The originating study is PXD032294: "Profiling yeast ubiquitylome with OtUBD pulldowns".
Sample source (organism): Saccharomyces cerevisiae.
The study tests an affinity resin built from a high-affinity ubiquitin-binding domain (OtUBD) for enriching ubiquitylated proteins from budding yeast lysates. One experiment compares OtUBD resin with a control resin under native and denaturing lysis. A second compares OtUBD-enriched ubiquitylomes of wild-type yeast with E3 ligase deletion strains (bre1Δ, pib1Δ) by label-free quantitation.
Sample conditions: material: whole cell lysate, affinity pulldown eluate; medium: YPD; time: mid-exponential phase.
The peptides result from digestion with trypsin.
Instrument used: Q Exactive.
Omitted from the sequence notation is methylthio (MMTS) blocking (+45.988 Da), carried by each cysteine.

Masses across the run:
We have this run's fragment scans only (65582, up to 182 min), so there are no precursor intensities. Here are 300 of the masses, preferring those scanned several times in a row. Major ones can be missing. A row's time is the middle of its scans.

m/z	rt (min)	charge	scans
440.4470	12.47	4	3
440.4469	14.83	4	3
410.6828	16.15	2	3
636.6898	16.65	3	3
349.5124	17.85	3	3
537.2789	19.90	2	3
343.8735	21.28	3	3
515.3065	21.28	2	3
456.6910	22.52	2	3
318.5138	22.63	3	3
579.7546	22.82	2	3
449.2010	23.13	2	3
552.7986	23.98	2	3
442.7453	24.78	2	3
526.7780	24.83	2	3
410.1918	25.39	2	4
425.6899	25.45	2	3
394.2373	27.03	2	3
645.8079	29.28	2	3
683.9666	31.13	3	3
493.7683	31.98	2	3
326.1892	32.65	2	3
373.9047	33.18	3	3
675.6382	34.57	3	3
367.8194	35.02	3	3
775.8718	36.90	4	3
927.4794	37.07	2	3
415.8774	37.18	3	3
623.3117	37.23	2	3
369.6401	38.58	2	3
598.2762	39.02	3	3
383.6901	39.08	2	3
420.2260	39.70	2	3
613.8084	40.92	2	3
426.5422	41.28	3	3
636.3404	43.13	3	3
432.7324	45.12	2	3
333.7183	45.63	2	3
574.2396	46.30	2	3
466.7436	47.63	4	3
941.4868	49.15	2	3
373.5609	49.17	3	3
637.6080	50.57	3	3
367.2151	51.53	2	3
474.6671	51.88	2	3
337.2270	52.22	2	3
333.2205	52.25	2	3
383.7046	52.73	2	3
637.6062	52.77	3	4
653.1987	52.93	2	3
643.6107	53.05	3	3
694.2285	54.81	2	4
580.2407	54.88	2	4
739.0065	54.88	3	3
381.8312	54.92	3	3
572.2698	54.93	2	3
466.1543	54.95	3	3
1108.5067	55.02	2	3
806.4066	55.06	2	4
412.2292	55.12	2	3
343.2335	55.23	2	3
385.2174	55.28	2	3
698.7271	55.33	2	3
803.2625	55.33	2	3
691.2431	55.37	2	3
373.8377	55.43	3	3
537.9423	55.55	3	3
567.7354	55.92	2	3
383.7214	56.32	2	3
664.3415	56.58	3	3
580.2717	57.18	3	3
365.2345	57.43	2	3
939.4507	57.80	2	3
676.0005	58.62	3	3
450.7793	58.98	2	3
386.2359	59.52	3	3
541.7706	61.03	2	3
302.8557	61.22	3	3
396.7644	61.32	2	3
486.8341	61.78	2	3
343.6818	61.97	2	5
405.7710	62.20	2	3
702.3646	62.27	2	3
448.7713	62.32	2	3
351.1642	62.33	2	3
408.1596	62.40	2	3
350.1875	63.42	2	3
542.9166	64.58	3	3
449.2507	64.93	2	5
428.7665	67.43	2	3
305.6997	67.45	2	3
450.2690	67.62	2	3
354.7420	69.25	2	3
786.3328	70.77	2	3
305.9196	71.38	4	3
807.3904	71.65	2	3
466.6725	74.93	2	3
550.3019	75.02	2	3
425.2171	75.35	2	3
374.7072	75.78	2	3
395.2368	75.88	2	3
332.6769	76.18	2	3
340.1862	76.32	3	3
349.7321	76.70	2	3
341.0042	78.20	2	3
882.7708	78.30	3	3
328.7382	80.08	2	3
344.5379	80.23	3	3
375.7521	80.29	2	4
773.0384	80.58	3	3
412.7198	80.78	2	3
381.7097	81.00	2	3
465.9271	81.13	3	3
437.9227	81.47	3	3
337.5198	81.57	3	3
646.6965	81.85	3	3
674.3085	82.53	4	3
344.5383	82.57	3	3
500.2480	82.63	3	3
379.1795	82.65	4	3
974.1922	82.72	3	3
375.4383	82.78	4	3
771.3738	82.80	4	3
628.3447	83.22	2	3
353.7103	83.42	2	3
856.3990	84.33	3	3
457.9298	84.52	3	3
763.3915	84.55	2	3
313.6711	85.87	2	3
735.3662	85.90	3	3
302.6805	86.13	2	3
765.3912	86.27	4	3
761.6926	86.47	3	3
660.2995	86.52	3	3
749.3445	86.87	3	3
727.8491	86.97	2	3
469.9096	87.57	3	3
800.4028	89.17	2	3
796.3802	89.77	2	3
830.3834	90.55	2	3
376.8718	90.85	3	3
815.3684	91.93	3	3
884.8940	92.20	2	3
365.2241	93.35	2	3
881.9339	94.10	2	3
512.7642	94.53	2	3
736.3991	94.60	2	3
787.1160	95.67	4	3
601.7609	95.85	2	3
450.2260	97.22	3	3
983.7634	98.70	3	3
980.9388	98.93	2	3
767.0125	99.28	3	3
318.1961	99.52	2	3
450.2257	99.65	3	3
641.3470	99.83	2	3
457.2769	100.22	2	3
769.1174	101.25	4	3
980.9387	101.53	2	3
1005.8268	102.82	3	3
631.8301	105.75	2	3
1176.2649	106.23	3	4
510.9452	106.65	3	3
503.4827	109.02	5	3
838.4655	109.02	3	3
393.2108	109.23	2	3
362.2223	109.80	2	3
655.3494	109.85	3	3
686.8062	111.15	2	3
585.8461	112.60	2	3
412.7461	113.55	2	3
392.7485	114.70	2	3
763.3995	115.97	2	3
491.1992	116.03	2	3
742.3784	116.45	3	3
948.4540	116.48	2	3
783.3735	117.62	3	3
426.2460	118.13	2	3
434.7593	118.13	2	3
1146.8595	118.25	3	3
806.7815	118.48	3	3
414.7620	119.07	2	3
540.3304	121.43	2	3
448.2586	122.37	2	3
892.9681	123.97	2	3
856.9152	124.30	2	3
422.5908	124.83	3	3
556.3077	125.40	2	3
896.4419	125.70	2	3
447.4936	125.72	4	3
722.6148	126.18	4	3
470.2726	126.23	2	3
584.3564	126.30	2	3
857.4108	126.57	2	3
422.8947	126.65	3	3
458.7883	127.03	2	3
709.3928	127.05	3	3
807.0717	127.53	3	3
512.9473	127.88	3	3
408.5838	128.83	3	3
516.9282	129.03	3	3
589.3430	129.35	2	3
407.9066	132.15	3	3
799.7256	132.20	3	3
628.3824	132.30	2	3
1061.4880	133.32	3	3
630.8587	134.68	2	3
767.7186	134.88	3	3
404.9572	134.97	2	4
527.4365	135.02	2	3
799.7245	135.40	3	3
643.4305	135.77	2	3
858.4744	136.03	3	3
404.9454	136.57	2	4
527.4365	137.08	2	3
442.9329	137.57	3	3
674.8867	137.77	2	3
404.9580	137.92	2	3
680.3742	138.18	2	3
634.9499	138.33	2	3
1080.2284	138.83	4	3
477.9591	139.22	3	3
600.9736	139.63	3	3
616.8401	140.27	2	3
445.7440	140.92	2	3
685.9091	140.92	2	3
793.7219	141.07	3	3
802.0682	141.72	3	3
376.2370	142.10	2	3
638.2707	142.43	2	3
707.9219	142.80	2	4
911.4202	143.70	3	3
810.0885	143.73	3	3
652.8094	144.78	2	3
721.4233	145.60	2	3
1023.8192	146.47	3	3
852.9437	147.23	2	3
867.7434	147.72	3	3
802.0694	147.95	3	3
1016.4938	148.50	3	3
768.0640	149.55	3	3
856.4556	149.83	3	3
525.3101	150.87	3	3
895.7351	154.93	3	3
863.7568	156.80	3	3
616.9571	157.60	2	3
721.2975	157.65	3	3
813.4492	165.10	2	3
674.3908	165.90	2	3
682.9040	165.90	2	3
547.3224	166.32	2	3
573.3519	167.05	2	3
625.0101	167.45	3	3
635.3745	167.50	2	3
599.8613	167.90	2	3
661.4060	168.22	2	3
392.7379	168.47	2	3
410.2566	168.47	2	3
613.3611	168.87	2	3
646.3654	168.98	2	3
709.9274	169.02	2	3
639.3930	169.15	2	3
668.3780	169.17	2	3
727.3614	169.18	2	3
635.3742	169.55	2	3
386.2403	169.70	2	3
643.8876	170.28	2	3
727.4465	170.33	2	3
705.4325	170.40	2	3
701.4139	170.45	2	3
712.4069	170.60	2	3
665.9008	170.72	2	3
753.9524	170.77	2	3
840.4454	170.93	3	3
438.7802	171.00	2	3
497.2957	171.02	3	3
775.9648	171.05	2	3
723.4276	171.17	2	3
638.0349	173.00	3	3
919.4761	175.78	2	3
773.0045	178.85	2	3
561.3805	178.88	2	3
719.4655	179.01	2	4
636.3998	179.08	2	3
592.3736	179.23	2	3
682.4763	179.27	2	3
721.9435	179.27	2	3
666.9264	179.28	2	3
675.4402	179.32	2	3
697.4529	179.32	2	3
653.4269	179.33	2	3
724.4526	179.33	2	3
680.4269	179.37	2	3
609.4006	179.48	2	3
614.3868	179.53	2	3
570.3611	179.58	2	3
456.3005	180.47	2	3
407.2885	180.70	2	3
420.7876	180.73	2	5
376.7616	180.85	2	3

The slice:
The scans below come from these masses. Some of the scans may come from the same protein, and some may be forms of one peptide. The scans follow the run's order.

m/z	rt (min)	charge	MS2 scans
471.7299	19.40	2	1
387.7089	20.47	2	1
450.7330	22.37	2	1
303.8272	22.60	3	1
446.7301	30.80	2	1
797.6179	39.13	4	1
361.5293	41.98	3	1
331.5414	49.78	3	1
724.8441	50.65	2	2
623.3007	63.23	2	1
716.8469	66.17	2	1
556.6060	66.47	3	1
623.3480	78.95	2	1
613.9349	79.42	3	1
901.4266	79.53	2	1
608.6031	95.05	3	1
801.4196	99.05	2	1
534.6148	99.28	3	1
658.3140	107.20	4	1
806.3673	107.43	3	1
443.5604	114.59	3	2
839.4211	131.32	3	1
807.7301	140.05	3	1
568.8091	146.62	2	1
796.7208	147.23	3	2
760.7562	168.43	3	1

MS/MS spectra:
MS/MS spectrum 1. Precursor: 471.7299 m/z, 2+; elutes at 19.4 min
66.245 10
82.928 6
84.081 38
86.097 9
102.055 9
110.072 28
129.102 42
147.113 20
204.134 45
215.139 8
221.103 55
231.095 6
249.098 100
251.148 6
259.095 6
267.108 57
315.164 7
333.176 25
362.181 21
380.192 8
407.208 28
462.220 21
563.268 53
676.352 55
Peak assignments: 147.113 is y(1) +K, 204.134 is y(2) +G, 333.176 is y(3) +E, 462.220 is y(4) +E, 563.268 is y(5) +T, 676.352 is y(6) +L, 407.208 is y(7)(2+) +H, 267.108 is b(2) +EH, 380.192 is b(3) +L, 129.102 is y(1)-18, 315.164 is y(3)-18, 249.098 is b(2)-18, 362.181 is b(3)-18, 102.055 is a(1), 215.139 is internal LT, 231.095 is internal TE, 251.148 is internal HL, 84.081 is imm. K-17, 86.097 is imm. L/I, 110.072 is imm. H
Peptide: EHLTEEGK [99%]

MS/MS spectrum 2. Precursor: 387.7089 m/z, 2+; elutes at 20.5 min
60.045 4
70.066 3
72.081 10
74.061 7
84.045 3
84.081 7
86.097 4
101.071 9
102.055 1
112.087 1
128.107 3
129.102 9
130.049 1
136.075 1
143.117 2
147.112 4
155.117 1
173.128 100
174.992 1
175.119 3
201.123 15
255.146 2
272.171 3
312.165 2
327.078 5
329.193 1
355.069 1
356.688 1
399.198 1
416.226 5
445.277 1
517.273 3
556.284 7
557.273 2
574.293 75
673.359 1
Peak assignments: 175.119 is y(1) +R, 272.171 is y(2) +P, 329.193 is y(3) +G, 416.226 is y(4) +S, 517.273 is y(5) +T, 574.293 is y(6) +G, 673.359 is y(7) +V, 201.123 is b(2) +TV, 255.146 is y(2)-17, 312.165 is y(3)-17, 399.198 is y(4)-17, 556.284 is y(6)-18, 557.273 is y(6)-17, 74.061 is a(1), 173.128 is a(2), 60.045 is imm. S, 70.066 is imm. P, 72.081 is imm. V, 112.087 is imm. R-17
Peptide: TVGTSGPR [99%]

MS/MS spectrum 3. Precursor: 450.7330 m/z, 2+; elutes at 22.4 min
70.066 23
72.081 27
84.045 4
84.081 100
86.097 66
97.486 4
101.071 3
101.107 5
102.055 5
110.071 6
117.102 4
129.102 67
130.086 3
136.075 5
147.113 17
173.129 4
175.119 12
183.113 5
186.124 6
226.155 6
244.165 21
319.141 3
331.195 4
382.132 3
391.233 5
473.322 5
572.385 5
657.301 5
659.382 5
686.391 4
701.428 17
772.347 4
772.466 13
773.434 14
Peak assignments: 147.113 is y(1) +K, 244.165 is y(2) +P, 391.233 is y(3) +F, 657.301 is b(5), 129.102 is y(1)-18, 130.086 is y(1)-17, 226.155 is y(2)-18, 101.107 is a(1), 70.066 is imm. P, 84.045 is imm. E-18, 84.081 is imm. K-17, 102.055 is imm. E, 110.071 is imm. H
Peptide: KDHEFPK [65%]
Probably mixed in: KAEVGLKR (2+, m/z 450.78): 175.119 is y(1), 473.322 is y(4), 572.385 is y(5), 701.428 is y(6), 772.466 is y(7)

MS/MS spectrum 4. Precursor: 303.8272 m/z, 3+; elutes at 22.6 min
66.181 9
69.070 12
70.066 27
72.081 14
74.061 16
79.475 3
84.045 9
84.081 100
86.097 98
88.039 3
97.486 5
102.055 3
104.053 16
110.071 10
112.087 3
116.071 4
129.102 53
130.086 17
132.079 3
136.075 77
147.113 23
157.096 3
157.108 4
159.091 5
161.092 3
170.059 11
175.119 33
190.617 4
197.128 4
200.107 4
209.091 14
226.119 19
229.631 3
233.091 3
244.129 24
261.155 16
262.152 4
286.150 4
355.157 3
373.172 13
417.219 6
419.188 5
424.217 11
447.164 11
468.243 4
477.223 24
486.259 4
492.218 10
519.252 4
Peak assignments: 147.113 is y(1) +K, 74.061 is y(1)(2+), 261.155 is y(2) +N, 424.217 is y(3) +Y, 244.129 is b(2) +DK, 373.172 is b(3) +E, 486.259 is b(4) +I, 129.102 is y(1)-18, 130.086 is y(1)-17, 226.119 is b(2)-18, 355.157 is b(3)-18, 468.243 is b(4)-18, 88.039 is a(1), 84.045 is imm. E-18, 84.081 is imm. K-17, 86.097 is imm. L/I, 102.055 is imm. E, 136.075 is imm. Y
Peptide: DKEIYNK [95%]

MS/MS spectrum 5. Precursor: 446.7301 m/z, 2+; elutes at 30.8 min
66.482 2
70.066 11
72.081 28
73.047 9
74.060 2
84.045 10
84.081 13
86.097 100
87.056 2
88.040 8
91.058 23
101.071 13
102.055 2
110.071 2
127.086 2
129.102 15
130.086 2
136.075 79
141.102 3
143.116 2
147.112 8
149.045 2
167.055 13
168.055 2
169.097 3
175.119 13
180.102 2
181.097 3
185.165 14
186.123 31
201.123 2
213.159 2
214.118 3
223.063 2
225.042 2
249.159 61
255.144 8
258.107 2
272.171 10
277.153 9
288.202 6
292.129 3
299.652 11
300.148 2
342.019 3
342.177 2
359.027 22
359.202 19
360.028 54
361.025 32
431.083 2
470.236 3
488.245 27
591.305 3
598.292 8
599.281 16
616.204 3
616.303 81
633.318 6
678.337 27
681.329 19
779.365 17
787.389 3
Peak assignments: 175.119 is y(1) +R, 272.171 is y(2) +P, 359.202 is y(3) +S, 488.245 is y(4) +E, 616.303 is y(5) +Q, 779.365 is y(6) +Y, 277.153 is b(2) +LY, 255.144 is y(2)-17, 342.177 is y(3)-17, 470.236 is y(4)-18, 598.292 is y(5)-18, 599.281 is y(5)-17, 299.652 is y(5)-18(2+), 249.159 is a(2), 258.107 is internal QE, 292.129 is internal YQ, 70.066 is imm. P, 84.045 is imm. E-18, 86.097 is imm. L/I, 101.071 is imm. Q, 102.055 is imm. E, 136.075 is imm. Y
Peptide: LYQESPR [99%]

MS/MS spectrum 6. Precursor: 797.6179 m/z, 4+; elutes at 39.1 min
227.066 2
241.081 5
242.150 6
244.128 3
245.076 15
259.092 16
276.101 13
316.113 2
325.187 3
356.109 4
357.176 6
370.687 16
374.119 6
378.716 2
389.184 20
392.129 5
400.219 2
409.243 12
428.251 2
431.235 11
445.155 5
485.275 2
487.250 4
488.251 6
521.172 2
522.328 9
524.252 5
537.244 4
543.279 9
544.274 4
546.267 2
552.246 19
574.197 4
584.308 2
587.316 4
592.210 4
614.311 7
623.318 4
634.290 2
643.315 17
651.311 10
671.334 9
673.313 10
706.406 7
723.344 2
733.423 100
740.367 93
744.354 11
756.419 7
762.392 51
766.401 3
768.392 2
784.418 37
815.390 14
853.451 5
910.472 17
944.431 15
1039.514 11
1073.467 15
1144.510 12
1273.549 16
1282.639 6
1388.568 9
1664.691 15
Peak assignments: no assignments
Peptide: no confident match

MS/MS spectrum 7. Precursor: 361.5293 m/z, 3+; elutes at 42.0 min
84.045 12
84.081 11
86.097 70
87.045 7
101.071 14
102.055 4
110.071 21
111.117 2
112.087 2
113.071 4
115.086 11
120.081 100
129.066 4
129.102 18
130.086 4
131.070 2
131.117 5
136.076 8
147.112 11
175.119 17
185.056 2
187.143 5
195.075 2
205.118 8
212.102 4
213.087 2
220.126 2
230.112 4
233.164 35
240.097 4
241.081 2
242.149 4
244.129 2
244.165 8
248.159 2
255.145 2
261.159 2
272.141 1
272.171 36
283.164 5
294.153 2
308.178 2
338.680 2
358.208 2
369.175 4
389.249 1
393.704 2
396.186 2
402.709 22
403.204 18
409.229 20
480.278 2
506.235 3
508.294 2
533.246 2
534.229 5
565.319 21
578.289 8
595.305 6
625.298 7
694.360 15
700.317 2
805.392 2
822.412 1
Peak assignments: 175.119 is y(1) +R, 272.171 is y(2) +P, 409.229 is y(3) +H, 205.118 is y(3)(2+), 508.294 is y(4) +V, 565.319 is y(5) +G, 283.164 is y(5)(2+), 694.360 is y(6) +E, 822.412 is y(7) +Q, 261.159 is b(2) +FI, 255.145 is y(2)-17, 338.680 is y(6)-18(2+), 805.392 is y(7)-17, 402.709 is y(7)-18(2+), 403.204 is y(7)-17(2+), 233.164 is a(2), 242.149 is internal IQ, 294.153 is internal GVH, 84.045 is imm. E-18, 86.097 is imm. L/I, 101.071 is imm. Q, 102.055 is imm. E, 110.071 is imm. H, 112.087 is imm. R-17, 120.081 is imm. F
Peptide: FIQEGVHPR [99%]

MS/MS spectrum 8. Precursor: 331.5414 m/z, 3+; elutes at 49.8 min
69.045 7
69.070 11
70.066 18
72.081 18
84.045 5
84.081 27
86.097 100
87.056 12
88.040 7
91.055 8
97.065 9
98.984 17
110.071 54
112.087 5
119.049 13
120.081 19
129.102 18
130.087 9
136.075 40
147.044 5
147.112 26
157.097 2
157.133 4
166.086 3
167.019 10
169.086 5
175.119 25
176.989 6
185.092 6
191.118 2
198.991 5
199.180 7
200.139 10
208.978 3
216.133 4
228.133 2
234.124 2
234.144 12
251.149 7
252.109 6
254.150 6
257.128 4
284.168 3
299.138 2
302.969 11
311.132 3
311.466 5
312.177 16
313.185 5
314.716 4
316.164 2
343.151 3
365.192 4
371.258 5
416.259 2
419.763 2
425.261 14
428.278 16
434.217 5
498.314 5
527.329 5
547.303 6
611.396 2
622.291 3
Peak assignments: 175.119 is y(1) +R, 314.716 is y(5)(2+), 371.258 is y(6)(2+) +I, 428.278 is y(7)(2+) +N, 252.109 is b(2) +HN, 365.192 is b(3) +I, 498.314 is y(4)-17, 611.396 is y(5)-17, 419.763 is y(7)-17(2+), 86.097 is imm. L/I, 87.056 is imm. N, 110.071 is imm. H, 112.087 is imm. R-17
Peptide: HNILALRR [90%]

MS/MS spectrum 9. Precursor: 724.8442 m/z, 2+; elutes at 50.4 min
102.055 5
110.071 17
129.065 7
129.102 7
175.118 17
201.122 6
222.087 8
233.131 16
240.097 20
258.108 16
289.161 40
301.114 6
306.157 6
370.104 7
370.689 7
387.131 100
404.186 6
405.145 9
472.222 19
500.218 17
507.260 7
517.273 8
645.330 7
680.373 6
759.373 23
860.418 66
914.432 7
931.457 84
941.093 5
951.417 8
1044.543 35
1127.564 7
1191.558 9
Peak assignments: 175.118 is y(1) +R, 289.161 is y(2) +N, 404.186 is y(3) +D, 517.273 is y(4) +L, 645.330 is y(5) +Q, 759.373 is y(6) +N, 860.418 is y(7) +T, 931.457 is y(8) +A, 1044.543 is y(9) +I, 258.108 is b(2) +EQ, 405.145 is b(3) +M[Oxidation], 914.432 is y(8)-17, 240.097 is b(2)-18, 387.131 is b(3)-18, 500.218 is b(4)-18, 102.055 is a(1)
Peptide: EQM[Oxidation]IATNQLDNR [99%]

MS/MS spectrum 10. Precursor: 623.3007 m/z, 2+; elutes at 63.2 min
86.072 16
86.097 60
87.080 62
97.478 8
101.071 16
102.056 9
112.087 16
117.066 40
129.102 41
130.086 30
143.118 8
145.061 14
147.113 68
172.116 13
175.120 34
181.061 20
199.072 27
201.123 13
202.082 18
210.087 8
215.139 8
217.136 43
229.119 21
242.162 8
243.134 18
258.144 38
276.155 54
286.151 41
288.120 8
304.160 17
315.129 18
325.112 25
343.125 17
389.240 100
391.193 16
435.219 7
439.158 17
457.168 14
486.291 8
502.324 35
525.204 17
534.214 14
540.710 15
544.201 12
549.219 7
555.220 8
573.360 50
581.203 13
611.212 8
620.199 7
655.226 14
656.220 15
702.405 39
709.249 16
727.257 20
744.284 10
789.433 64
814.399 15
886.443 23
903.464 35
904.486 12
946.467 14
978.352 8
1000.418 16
Peak assignments: 147.113 is y(1) +K, 276.155 is y(2) +E, 389.240 is y(3) +L, 502.324 is y(4) +I, 573.360 is y(5) +A, 702.405 is y(6) +E, 789.433 is y(7) +S, 199.072 is b(2) +[Gln->pyro-Glu]-QS, 343.125 is b(4) +GS, 457.168 is b(5) +N, 544.201 is b(6) +S, 744.284 is b(8) +EA, 129.102 is y(1)-18, 130.086 is y(1)-17, 258.144 is y(2)-18, 181.061 is b(2)-18, 325.112 is b(4)-18, 439.158 is b(5)-18, 655.226 is b(7)-18, 656.220 is b(7)-17, 727.257 is b(8)-17, 315.129 is a(4), 117.066 is internal SG-28, 145.061 is internal SG, 202.082 is internal SN, 215.139 is internal LE-28, 243.134 is internal LE, 288.120 is internal SEA, 86.097 is imm. L/I, 101.071 is imm. Q, 102.056 is imm. E
Peptide: [Gln->pyro-Glu]-QSGSNSEAILEK [99%]

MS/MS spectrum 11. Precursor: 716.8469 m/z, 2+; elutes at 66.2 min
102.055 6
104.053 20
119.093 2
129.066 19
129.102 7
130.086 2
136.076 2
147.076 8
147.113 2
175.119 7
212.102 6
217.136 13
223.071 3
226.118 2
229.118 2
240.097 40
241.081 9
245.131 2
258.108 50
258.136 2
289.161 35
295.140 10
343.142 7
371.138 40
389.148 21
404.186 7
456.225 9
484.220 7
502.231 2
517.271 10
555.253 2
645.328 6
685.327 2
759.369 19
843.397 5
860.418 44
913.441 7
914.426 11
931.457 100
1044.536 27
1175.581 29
Relative to scan 9, the neutral mass is about 15.99 Da lighter. Recurring here: that scan's y(2), y(3), y(4), y(5), y(6), y(7), y(8) and y(9). Moved by the same mass: that scan's b(3) to 389.148.
Peak assignments: 175.119 is y(1) +R, 289.161 is y(2) +N, 404.186 is y(3) +D, 517.271 is y(4) +L, 645.328 is y(5) +Q, 759.369 is y(6) +N, 860.418 is y(7) +T, 931.457 is y(8) +A, 1044.536 is y(9) +I, 1175.581 is y(10) +M, 258.108 is b(2) +EQ, 389.148 is b(3) +M, 502.231 is b(4) +I, 843.397 is y(7)-17, 913.441 is y(8)-18, 914.426 is y(8)-17, 240.097 is b(2)-18, 241.081 is b(2)-17, 371.138 is b(3)-18, 484.220 is b(4)-18, 555.253 is b(5)-18, 102.055 is a(1), 217.136 is internal MI-28, 229.118 is internal LD, 245.131 is internal MI, 104.053 is imm. M
Peptide: EQMIATNQLDNR [99%]

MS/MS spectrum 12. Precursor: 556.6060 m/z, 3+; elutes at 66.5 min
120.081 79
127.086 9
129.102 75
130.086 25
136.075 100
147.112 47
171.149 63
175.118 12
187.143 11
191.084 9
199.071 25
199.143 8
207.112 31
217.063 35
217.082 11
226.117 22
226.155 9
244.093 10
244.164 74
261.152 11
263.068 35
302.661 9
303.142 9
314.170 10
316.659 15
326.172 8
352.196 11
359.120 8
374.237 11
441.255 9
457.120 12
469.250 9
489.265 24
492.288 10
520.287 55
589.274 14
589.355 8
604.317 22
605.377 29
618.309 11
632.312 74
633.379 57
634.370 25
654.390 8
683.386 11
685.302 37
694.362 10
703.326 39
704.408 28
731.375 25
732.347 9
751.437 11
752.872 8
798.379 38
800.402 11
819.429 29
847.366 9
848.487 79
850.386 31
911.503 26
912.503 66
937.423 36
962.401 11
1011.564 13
Peak assignments: 147.112 is y(1) +K, 244.164 is y(2) +P, 589.274 is y(5) +DET, 703.326 is y(6) +N, 850.386 is y(7) +F, 937.423 is y(8) +S, 752.872 is y(13)(2+), 632.312 is b(5), 316.659 is b(5)(2+), 731.375 is b(6) +V, 129.102 is y(1)-18, 130.086 is y(1)-17, 226.155 is y(2)-18, 685.302 is y(6)-18, 800.402 is b(7)-18, 604.317 is a(5), 359.120 is internal NDE, 469.250 is internal SRPQ, 120.081 is imm. F, 136.075 is imm. Y
Peptide: YSRPQVSFNDETPK [99%]

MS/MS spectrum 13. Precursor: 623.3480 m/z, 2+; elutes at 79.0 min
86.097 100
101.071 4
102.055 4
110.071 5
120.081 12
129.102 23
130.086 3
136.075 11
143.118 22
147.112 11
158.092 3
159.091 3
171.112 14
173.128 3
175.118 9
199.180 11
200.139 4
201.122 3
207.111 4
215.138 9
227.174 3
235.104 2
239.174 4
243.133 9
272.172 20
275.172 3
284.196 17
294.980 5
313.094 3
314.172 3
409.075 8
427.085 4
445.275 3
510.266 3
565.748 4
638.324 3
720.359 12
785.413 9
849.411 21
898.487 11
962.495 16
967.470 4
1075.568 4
Peak assignments: 147.112 is y(1) +K, 275.172 is y(2) +Q, 445.275 is y(4) +GI, 849.411 is y(7) +EM[Oxidation]Q, 962.495 is y(8) +I, 171.112 is b(2) +GL, 284.196 is b(3) +I, 129.102 is y(1)-18, 130.086 is y(1)-17, 785.413 is y(7)-64, 143.118 is a(2), 199.180 is internal LI-28, 215.138 is internal IE-28, 227.174 is internal LI, 243.133 is internal IE, 86.097 is imm. L/I, 101.071 is imm. Q, 102.055 is imm. E
Peptide: GLIIEM[Oxidation]QGIQK [99%]

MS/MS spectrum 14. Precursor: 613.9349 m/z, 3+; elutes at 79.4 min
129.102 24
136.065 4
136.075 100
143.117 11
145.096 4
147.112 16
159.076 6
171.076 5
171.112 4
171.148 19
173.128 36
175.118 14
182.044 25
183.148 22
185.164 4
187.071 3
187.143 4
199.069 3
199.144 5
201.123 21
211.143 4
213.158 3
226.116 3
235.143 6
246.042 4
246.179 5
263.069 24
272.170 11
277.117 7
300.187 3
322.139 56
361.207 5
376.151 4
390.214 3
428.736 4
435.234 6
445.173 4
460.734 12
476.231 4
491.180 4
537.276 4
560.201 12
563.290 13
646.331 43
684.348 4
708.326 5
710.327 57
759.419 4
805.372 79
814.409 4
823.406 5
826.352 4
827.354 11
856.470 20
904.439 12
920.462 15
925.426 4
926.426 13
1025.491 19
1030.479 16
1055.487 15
Peak assignments: 175.118 is y(1) +R, 272.170 is y(2) +P, 435.234 is y(3) +Y, 563.290 is y(4) +Q, 710.327 is y(5) +M[Oxidation], 823.406 is y(6) +I, 920.462 is y(7) +P, 460.734 is y(7)(2+), 263.069 is b(2) +DM[Oxidation], 376.151 is b(3) +I, 491.180 is b(4) +D, 646.331 is y(5)-64, 856.470 is y(7)-64, 428.736 is y(7)-64(2+), 199.069 is b(2)-64, 136.075 is imm. Y
Peptide: DM[Oxidation]IDEEGNPIM[Oxidation]QYPR [99%]

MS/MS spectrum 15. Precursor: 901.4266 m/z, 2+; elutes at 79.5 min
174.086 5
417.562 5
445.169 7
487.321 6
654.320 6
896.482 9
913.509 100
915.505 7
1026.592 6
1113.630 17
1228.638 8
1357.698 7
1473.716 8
Peak assignments: 487.321 is y(4), 913.509 is y(8), 1026.592 is y(9) +L, 1113.630 is y(10) +S, 1228.638 is y(11) +D, 1357.698 is y(12) +E, 445.169 is b(4), 896.482 is y(8)-17, 174.086 is a(2), 654.320 is internal PNNTNL
Peptide: NSQDEDSLPNNTNLIK [90%]

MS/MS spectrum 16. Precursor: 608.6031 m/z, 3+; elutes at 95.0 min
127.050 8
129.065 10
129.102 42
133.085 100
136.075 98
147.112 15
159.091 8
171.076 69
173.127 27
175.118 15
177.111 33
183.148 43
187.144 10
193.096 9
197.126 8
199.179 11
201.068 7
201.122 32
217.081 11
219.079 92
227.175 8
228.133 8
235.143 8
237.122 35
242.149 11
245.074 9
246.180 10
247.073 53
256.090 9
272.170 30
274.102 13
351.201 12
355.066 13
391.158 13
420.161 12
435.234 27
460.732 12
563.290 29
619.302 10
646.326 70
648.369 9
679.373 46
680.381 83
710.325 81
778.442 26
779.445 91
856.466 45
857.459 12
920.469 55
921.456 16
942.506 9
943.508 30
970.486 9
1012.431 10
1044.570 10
Compared with scan 14, the neutral mass is about 16.00 Da lighter. The peaks in common include scan 14's y(1), y(2), y(3), y(4), y(5), y(7) and y(7)(2+). Shifted by that mass: that scan's b(2) to 247.073.
Peak assignments: 175.118 is y(1) +R, 272.170 is y(2) +P, 435.234 is y(3) +Y, 563.290 is y(4) +Q, 710.325 is y(5) +M[Oxidation], 920.469 is y(7) +PI, 460.732 is y(7)(2+), 247.073 is b(2) +DM, 646.326 is y(5)-64, 856.466 is y(7)-64, 219.079 is a(2), 136.075 is imm. Y
Peptide: DMIDEEGNPIM[Oxidation]QYPR [99%]

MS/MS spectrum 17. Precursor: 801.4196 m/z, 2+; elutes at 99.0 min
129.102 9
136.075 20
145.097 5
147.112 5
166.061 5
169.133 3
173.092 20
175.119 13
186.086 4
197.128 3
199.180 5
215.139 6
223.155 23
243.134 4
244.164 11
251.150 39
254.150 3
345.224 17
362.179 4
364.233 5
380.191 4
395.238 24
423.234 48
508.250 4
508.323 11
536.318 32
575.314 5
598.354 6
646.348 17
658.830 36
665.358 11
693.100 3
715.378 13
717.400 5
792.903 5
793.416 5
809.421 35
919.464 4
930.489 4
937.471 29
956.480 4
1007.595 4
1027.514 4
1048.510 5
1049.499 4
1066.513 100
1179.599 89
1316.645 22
Peak assignments: 175.119 is y(1) +R, 345.224 is y(3) +GL, 575.314 is y(5) +TE, 646.348 is y(6) +A, 809.421 is y(7) +Y, 937.471 is y(8) +Q, 1066.513 is y(9) +E, 1179.599 is y(10) +L, 1316.645 is y(11) +H, 658.830 is y(11)(2+), 715.378 is y(12)(2+) +L, 173.092 is b(2) +TA, 423.234 is b(4) +LH, 536.318 is b(5) +L, 665.358 is b(6) +E, 793.416 is b(7) +Q, 956.480 is b(8) +Y, 1027.514 is b(9) +A, 919.464 is y(8)-18, 1048.510 is y(9)-18, 1049.499 is y(9)-17, 145.097 is a(2), 395.238 is a(4), 508.323 is a(5), 792.903 is p-17(2+), 215.139 is internal LE-28, 223.155 is internal LH-28, 243.134 is internal LE, 251.150 is internal LH, 362.179 is internal HLE-18, 364.233 is internal LHL, 380.191 is internal HLE, 508.250 is internal HLEQ, 136.075 is imm. Y
Peptide: TALHLEQYATEGLR [99%]

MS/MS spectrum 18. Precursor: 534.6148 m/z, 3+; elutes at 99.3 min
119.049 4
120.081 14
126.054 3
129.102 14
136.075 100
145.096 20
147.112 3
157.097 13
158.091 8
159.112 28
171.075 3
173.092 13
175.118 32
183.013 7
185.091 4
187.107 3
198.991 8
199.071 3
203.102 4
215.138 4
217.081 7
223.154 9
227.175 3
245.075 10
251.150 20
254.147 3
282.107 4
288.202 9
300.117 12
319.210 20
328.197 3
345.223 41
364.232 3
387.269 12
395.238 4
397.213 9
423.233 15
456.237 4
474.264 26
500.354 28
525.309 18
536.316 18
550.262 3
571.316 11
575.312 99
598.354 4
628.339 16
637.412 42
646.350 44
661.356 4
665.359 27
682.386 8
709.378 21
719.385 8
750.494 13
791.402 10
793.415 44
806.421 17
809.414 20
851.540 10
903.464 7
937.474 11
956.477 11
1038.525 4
The same neutral mass as scan 17, in a different charge state and at about the same time. The peaks in common include scan 17's b(7), b(8), y(1), y(3), y(5), y(6), y(7) and y(8).
Peak assignments: 175.118 is y(1) +R, 288.202 is y(2) +L, 345.223 is y(3) +G, 474.264 is y(4) +E, 575.312 is y(5) +T, 646.350 is y(6) +A, 809.414 is y(7) +Y, 937.474 is y(8) +Q, 173.092 is b(2) +TA, 423.233 is b(4) +LH, 536.316 is b(5) +L, 665.359 is b(6) +E, 793.415 is b(7) +Q, 397.213 is b(7)(2+), 956.477 is b(8) +Y, 158.091 is y(1)-17, 328.197 is y(3)-17, 628.339 is y(6)-18, 791.402 is y(7)-18, 145.096 is a(2), 395.238 is a(4), 223.154 is internal LH-28, 251.150 is internal LH, 364.232 is internal LHL, 136.075 is imm. Y
Peptide: TALHLEQYATEGLR [99%]

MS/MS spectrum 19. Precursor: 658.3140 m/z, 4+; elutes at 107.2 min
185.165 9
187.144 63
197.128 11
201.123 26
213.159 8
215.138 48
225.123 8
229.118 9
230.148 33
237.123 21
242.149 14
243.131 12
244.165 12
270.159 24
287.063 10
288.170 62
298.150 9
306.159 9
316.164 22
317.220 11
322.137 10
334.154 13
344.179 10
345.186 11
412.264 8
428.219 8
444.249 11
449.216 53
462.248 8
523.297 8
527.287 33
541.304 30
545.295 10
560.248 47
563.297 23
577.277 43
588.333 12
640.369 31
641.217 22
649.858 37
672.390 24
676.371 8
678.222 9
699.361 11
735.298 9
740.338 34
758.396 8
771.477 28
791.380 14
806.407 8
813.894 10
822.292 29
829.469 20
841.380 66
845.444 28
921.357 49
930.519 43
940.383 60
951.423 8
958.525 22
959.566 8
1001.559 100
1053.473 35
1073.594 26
Peak assignments: 449.216 is y(4), 577.277 is y(5) +Q, 740.338 is y(6) +Y, 841.380 is y(7) +T, 230.148 is b(2) +TK, 563.297 is b(4) +FW, 676.371 is b(5) +I, 813.894 is b(14)(2+), 560.248 is y(5)-17, 545.295 is b(4)-18, 462.248 is internal KFW
Peptide: TKFWIESEGPHSNLYTYQGNMK [90%]
Probably mixed in: HCPSSTYVICNDTNLSK (3+, m/z 658.61): 287.063 is b(2), 822.292 is b(7), 921.357 is b(8), 940.383 is y(8), 1053.473 is y(9)

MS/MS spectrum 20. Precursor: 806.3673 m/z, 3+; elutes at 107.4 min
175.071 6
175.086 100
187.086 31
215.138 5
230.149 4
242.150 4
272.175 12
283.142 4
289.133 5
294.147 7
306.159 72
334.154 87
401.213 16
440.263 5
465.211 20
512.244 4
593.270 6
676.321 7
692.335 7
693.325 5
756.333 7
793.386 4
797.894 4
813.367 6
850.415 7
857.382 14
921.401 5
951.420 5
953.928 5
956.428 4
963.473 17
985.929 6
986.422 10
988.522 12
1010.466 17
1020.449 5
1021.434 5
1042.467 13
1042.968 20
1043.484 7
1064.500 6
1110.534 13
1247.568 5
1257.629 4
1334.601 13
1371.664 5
Peak assignments: 294.147 is y(2) +M[Oxidation]K, 465.211 is y(4) +GN, 593.270 is y(5) +Q, 756.333 is y(6) +Y, 857.382 is y(7) +T, 1020.449 is y(8) +Y, 1247.568 is y(10) +NL, 1334.601 is y(11) +S, 813.367 is y(14)(2+) +GPH, 921.401 is y(16)(2+) +SE, 985.929 is y(17)(2+) +E, 1042.467 is y(18)(2+) +I, 334.154 is b(2) +FW, 230.149 is y(2)-64, 401.213 is y(4)-64, 692.335 is y(6)-64, 793.386 is y(7)-64, 953.928 is y(17)-64(2+), 1010.466 is y(18)-64(2+), 306.159 is a(2), 1042.968 is y(18)(2+) 13C
Peptide: FWIESEGPHSNLYTYQGNM[Oxidation]K [99%]

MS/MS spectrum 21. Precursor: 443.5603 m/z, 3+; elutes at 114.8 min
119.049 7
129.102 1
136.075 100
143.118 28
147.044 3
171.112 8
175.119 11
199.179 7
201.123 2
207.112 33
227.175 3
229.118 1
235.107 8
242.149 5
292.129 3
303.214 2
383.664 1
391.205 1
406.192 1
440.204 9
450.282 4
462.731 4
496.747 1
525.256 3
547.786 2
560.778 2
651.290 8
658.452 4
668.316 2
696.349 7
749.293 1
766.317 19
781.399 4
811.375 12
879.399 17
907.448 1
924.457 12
Peak assignments: no assignments
Peptide: no peptide assigned

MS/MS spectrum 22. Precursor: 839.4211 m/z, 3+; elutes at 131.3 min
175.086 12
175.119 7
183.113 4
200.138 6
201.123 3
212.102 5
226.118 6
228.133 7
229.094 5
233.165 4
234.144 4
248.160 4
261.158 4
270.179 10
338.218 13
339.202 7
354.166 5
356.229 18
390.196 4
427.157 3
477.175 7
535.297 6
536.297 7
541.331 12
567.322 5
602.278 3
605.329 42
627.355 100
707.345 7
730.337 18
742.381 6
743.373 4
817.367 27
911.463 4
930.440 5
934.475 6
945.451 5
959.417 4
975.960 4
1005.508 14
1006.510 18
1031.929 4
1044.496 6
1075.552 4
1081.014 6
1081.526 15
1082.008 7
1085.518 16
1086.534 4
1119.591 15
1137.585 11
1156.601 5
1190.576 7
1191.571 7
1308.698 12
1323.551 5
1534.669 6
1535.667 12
Peak assignments: 175.119 is y(1) +R, 627.355 is y(6), 742.381 is y(7) +D, 1085.518 is y(10) +DDI, 1081.014 is y(19)(2+), 356.229 is b(3) +KNI, 567.322 is b(5) +PN, 945.451 is b(16)(2+), 226.118 is b(2)-17, 338.218 is b(3)-18, 339.202 is b(3)-17
Peptide: KNIPNPFEDFTKDDIDPGAINR [90%]
Probably mixed in: FLEGQEYYEEALNISPDQDQK (3+, m/z 839.39): 261.158 is b(2), 390.196 is y(3), 730.337 is y(6), 817.367 is y(7), 1044.496 is y(9)

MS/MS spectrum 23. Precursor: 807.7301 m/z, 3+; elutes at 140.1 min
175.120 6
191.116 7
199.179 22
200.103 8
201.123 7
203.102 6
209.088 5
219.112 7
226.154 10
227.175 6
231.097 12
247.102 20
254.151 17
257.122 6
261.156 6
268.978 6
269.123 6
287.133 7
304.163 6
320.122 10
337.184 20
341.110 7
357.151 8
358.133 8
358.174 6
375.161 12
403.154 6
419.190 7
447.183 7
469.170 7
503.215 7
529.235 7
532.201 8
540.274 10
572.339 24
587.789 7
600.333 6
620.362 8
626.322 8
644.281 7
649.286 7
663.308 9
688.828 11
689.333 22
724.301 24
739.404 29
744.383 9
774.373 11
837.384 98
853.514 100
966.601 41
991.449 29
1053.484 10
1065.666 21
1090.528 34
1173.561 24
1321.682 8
Peak assignments: 247.102 is y(2) +NN, 375.161 is y(3) +Q, 503.215 is y(4) +Q, 774.373 is y(7) +IGT, 724.301 is b(6), 837.384 is b(7) +L, 419.190 is b(7)(2+), 991.449 is b(9) +PG, 1090.528 is b(10) +V, 688.828 is b(13)(2+) +TNA, 357.151 is y(3)-18, 358.133 is y(3)-17, 626.322 is b(6)-98, 739.404 is b(7)-98, 1173.561 is b(11)-18, 587.789 is b(11)-17(2+), 254.151 is internal PGV, 257.122 is internal NAA, 269.123 is internal TNA-18, 287.133 is internal TNA, 540.274 is internal PGVTNA
Peptide: ARTS[Phospho]LDLPGVTNAASLIGTQQNN [65%]; else ART[Phospho]SLDLPGVTNAASLIGTQQNN [20%]

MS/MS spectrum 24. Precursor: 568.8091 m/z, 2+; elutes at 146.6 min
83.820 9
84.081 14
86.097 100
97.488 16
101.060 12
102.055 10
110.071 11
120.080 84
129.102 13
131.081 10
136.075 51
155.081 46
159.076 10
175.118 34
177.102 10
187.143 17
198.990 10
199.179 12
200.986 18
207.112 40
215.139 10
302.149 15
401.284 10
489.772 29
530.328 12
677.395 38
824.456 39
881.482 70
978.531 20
Peak assignments: 175.118 is y(1) +R, 401.284 is y(3) +LL, 530.328 is y(4) +E, 677.395 is y(5) +F, 824.456 is y(6) +F, 881.482 is y(7) +G, 978.531 is y(8) +P, 489.772 is y(8)(2+), 159.076 is b(2) +AS, 131.081 is a(2), 155.081 is internal PG, 302.149 is internal PGF, 86.097 is imm. L/I, 102.055 is imm. E, 120.080 is imm. F
Peptide: ASPGFFELLR [99%]

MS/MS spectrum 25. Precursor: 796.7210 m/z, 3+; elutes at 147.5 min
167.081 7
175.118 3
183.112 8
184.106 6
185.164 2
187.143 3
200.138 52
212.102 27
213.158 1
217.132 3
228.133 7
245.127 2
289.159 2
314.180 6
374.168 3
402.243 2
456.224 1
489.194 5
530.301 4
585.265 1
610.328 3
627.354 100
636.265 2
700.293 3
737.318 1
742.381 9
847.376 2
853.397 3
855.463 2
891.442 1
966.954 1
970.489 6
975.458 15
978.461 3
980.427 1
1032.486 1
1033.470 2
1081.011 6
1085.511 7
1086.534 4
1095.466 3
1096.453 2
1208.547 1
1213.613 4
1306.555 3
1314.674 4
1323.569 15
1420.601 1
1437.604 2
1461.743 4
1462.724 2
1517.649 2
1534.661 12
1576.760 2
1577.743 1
Compared with scan 22, this peptide measures about 128.10 Da lighter. Recurring here: that scan's y(1), y(6), y(7), y(10) and y(19)(2+). Moved by the same mass: that scan's b(3) to 228.133 (b(2) here).
Peak assignments: 175.118 is y(1) +R, 289.159 is y(2) +N, 402.243 is y(3) +I, 530.301 is y(5) +GA, 627.354 is y(6) +P, 314.180 is y(6)(2+), 742.381 is y(7) +D, 855.463 is y(8) +I, 970.489 is y(9) +D, 1085.511 is y(10) +D, 1213.613 is y(11) +K, 1314.674 is y(12) +T, 1461.743 is y(13) +F, 1576.760 is y(14) +D, 853.397 is y(15)(2+) +E, 975.458 is y(17)(2+) +PF, 1032.486 is y(18)(2+) +N, 1081.011 is y(19)(2+) +P, 228.133 is b(2) +NI, 610.328 is y(6)-17, 966.954 is y(17)-17(2+), 200.138 is a(2), 184.106 is internal PN-28, 212.102 is internal PN, 217.132 is internal PF-28, 245.127 is internal PF, 374.168 is internal PFE, 456.224 is internal PNPF, 489.194 is internal PFED, 585.265 is internal PNPFE, 636.265 is internal PFEDF, 700.293 is internal PNPFED
Peptide: NIPNPFEDFTKDDIDPGAINR [99%]

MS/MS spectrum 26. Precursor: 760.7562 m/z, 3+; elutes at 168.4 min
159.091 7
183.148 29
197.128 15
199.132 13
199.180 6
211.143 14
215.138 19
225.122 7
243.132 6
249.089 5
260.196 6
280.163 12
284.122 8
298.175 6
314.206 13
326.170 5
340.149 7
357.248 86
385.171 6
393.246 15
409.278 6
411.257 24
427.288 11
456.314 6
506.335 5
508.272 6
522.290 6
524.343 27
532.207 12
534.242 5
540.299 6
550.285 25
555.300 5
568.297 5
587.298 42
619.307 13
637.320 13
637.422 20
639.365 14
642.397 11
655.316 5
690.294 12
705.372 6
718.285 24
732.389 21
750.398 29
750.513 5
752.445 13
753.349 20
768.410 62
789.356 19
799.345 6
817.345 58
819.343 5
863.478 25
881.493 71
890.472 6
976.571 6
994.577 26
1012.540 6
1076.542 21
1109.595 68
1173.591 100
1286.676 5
Peak assignments: 260.196 is y(2) +IK, 357.248 is y(3) +P, 456.314 is y(4) +V, 642.397 is y(5) +W, 890.472 is y(7) +TM[Oxidation], 1076.542 is y(9) +GE, 1173.591 is y(10) +P, 587.298 is y(10)(2+), 1286.676 is y(11) +I, 243.132 is b(2) +EL, 568.297 is b(5) +DPI, 768.410 is b(7) +SL, 881.493 is b(8) +I, 994.577 is b(9) +L, 1012.540 is y(9)-64, 1109.595 is y(10)-64, 555.300 is y(10)-64(2+), 225.122 is b(2)-18, 340.149 is b(3)-18, 550.285 is b(5)-18, 637.320 is b(6)-18, 750.398 is b(7)-18, 863.478 is b(8)-18, 976.571 is b(9)-18, 215.138 is a(2), 540.299 is a(5), 183.148 is internal PI-28, 197.128 is internal VP, 211.143 is internal PI, 249.089 is internal TM[Oxidation], 280.163 is internal PIS-18, 284.122 is internal PGE, 298.175 is internal PIS, 314.206 is internal ISL, 326.170 is internal LDP, 385.171 is internal PGET, 411.257 is internal PISL, 427.288 is internal ISLI, 524.343 is internal PISLI, 532.207 is internal PGETM[Oxidation], 637.422 is internal PISLIL, 718.285 is internal PGETM[Oxidation]W, 159.091 is imm. W
Peptide: ELDPISLILIPGETM[Oxidation]WVPIK [99%]

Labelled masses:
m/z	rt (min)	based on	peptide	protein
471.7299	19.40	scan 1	EHLTEEGK	DNF1
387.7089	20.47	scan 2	TVGTSGPR	DNF1
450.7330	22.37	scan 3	KDHEFPK (uncertain)	DNF1, if the peptide is right
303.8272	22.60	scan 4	DKEIYNK	RPN13
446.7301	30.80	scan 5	LYQESPR	PRM5
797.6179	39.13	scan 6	unassigned	-
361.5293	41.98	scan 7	FIQEGVHPR	CCT6
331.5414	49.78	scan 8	HNILALRR	CCT6
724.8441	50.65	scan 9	EQM[Oxidation]IATNQLDNR	DNF1
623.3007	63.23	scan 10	[Gln->pyro-Glu]-QSGSNSEAILEK	DNF1
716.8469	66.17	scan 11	EQMIATNQLDNR	DNF1
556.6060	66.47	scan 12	YSRPQVSFNDETPK	DNF1
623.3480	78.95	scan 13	GLIIEM[Oxidation]QGIQK	DNF1
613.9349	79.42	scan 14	DM[Oxidation]IDEEGNPIM[Oxidation]QYPR	DNF1
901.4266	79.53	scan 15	NSQDEDSLPNNTNLIK	BSC6
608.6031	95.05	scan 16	DMIDEEGNPIM[Oxidation]QYPR	DNF1
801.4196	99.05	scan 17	TALHLEQYATEGLR	DNF1
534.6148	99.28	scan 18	TALHLEQYATEGLR	DNF1
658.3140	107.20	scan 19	TKFWIESEGPHSNLYTYQGNMK	DNF1
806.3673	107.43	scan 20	FWIESEGPHSNLYTYQGNM[Oxidation]K	DNF1
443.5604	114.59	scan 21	unassigned	-
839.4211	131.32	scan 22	KNIPNPFEDFTKDDIDPGAINR	DNF1
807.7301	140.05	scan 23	ARTS[Phospho]LDLPGVTNAASLIGTQQNN (site uncertain)	DNF1
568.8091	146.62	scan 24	ASPGFFELLR	BSC6
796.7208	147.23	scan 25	NIPNPFEDFTKDDIDPGAINR	DNF1
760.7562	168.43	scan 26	ELDPISLILIPGETM[Oxidation]WVPIK	RPN13

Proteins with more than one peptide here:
- Scans 1, 2, 9, 10, 11, 12, 13, 14, 16, 17, 18, 19, 20, 22, 23 and 25: 13 peptides of Phospholipid-transporting ATPase DNF1 (DNF1, P32660). These scans cover residues 47-60, 142-163, 179-193, 316-323, 339-346, 465-486, 822-832, 884-909, 1532-1543 and 1549-1571 of its 1571 residues. Scan 3 may belong here too.
- Scans 4 and 26: 2 peptides of 26S proteasome regulatory subunit RPN13 (RPN13, O13563). These scans cover residues 60-79 and 118-124 of its 156 residues.
- Scans 7 and 8: 2 peptides of T-complex protein 1 subunit zeta (CCT6, P39079). These scans cover residues 108-116 and 312-319 of its 546 residues.
- Scans 15 and 24: 2 peptides of Bypass of stop codon protein 6 (BSC6, Q08280). These scans cover residues 40-55 and 290-299 of its 497 residues.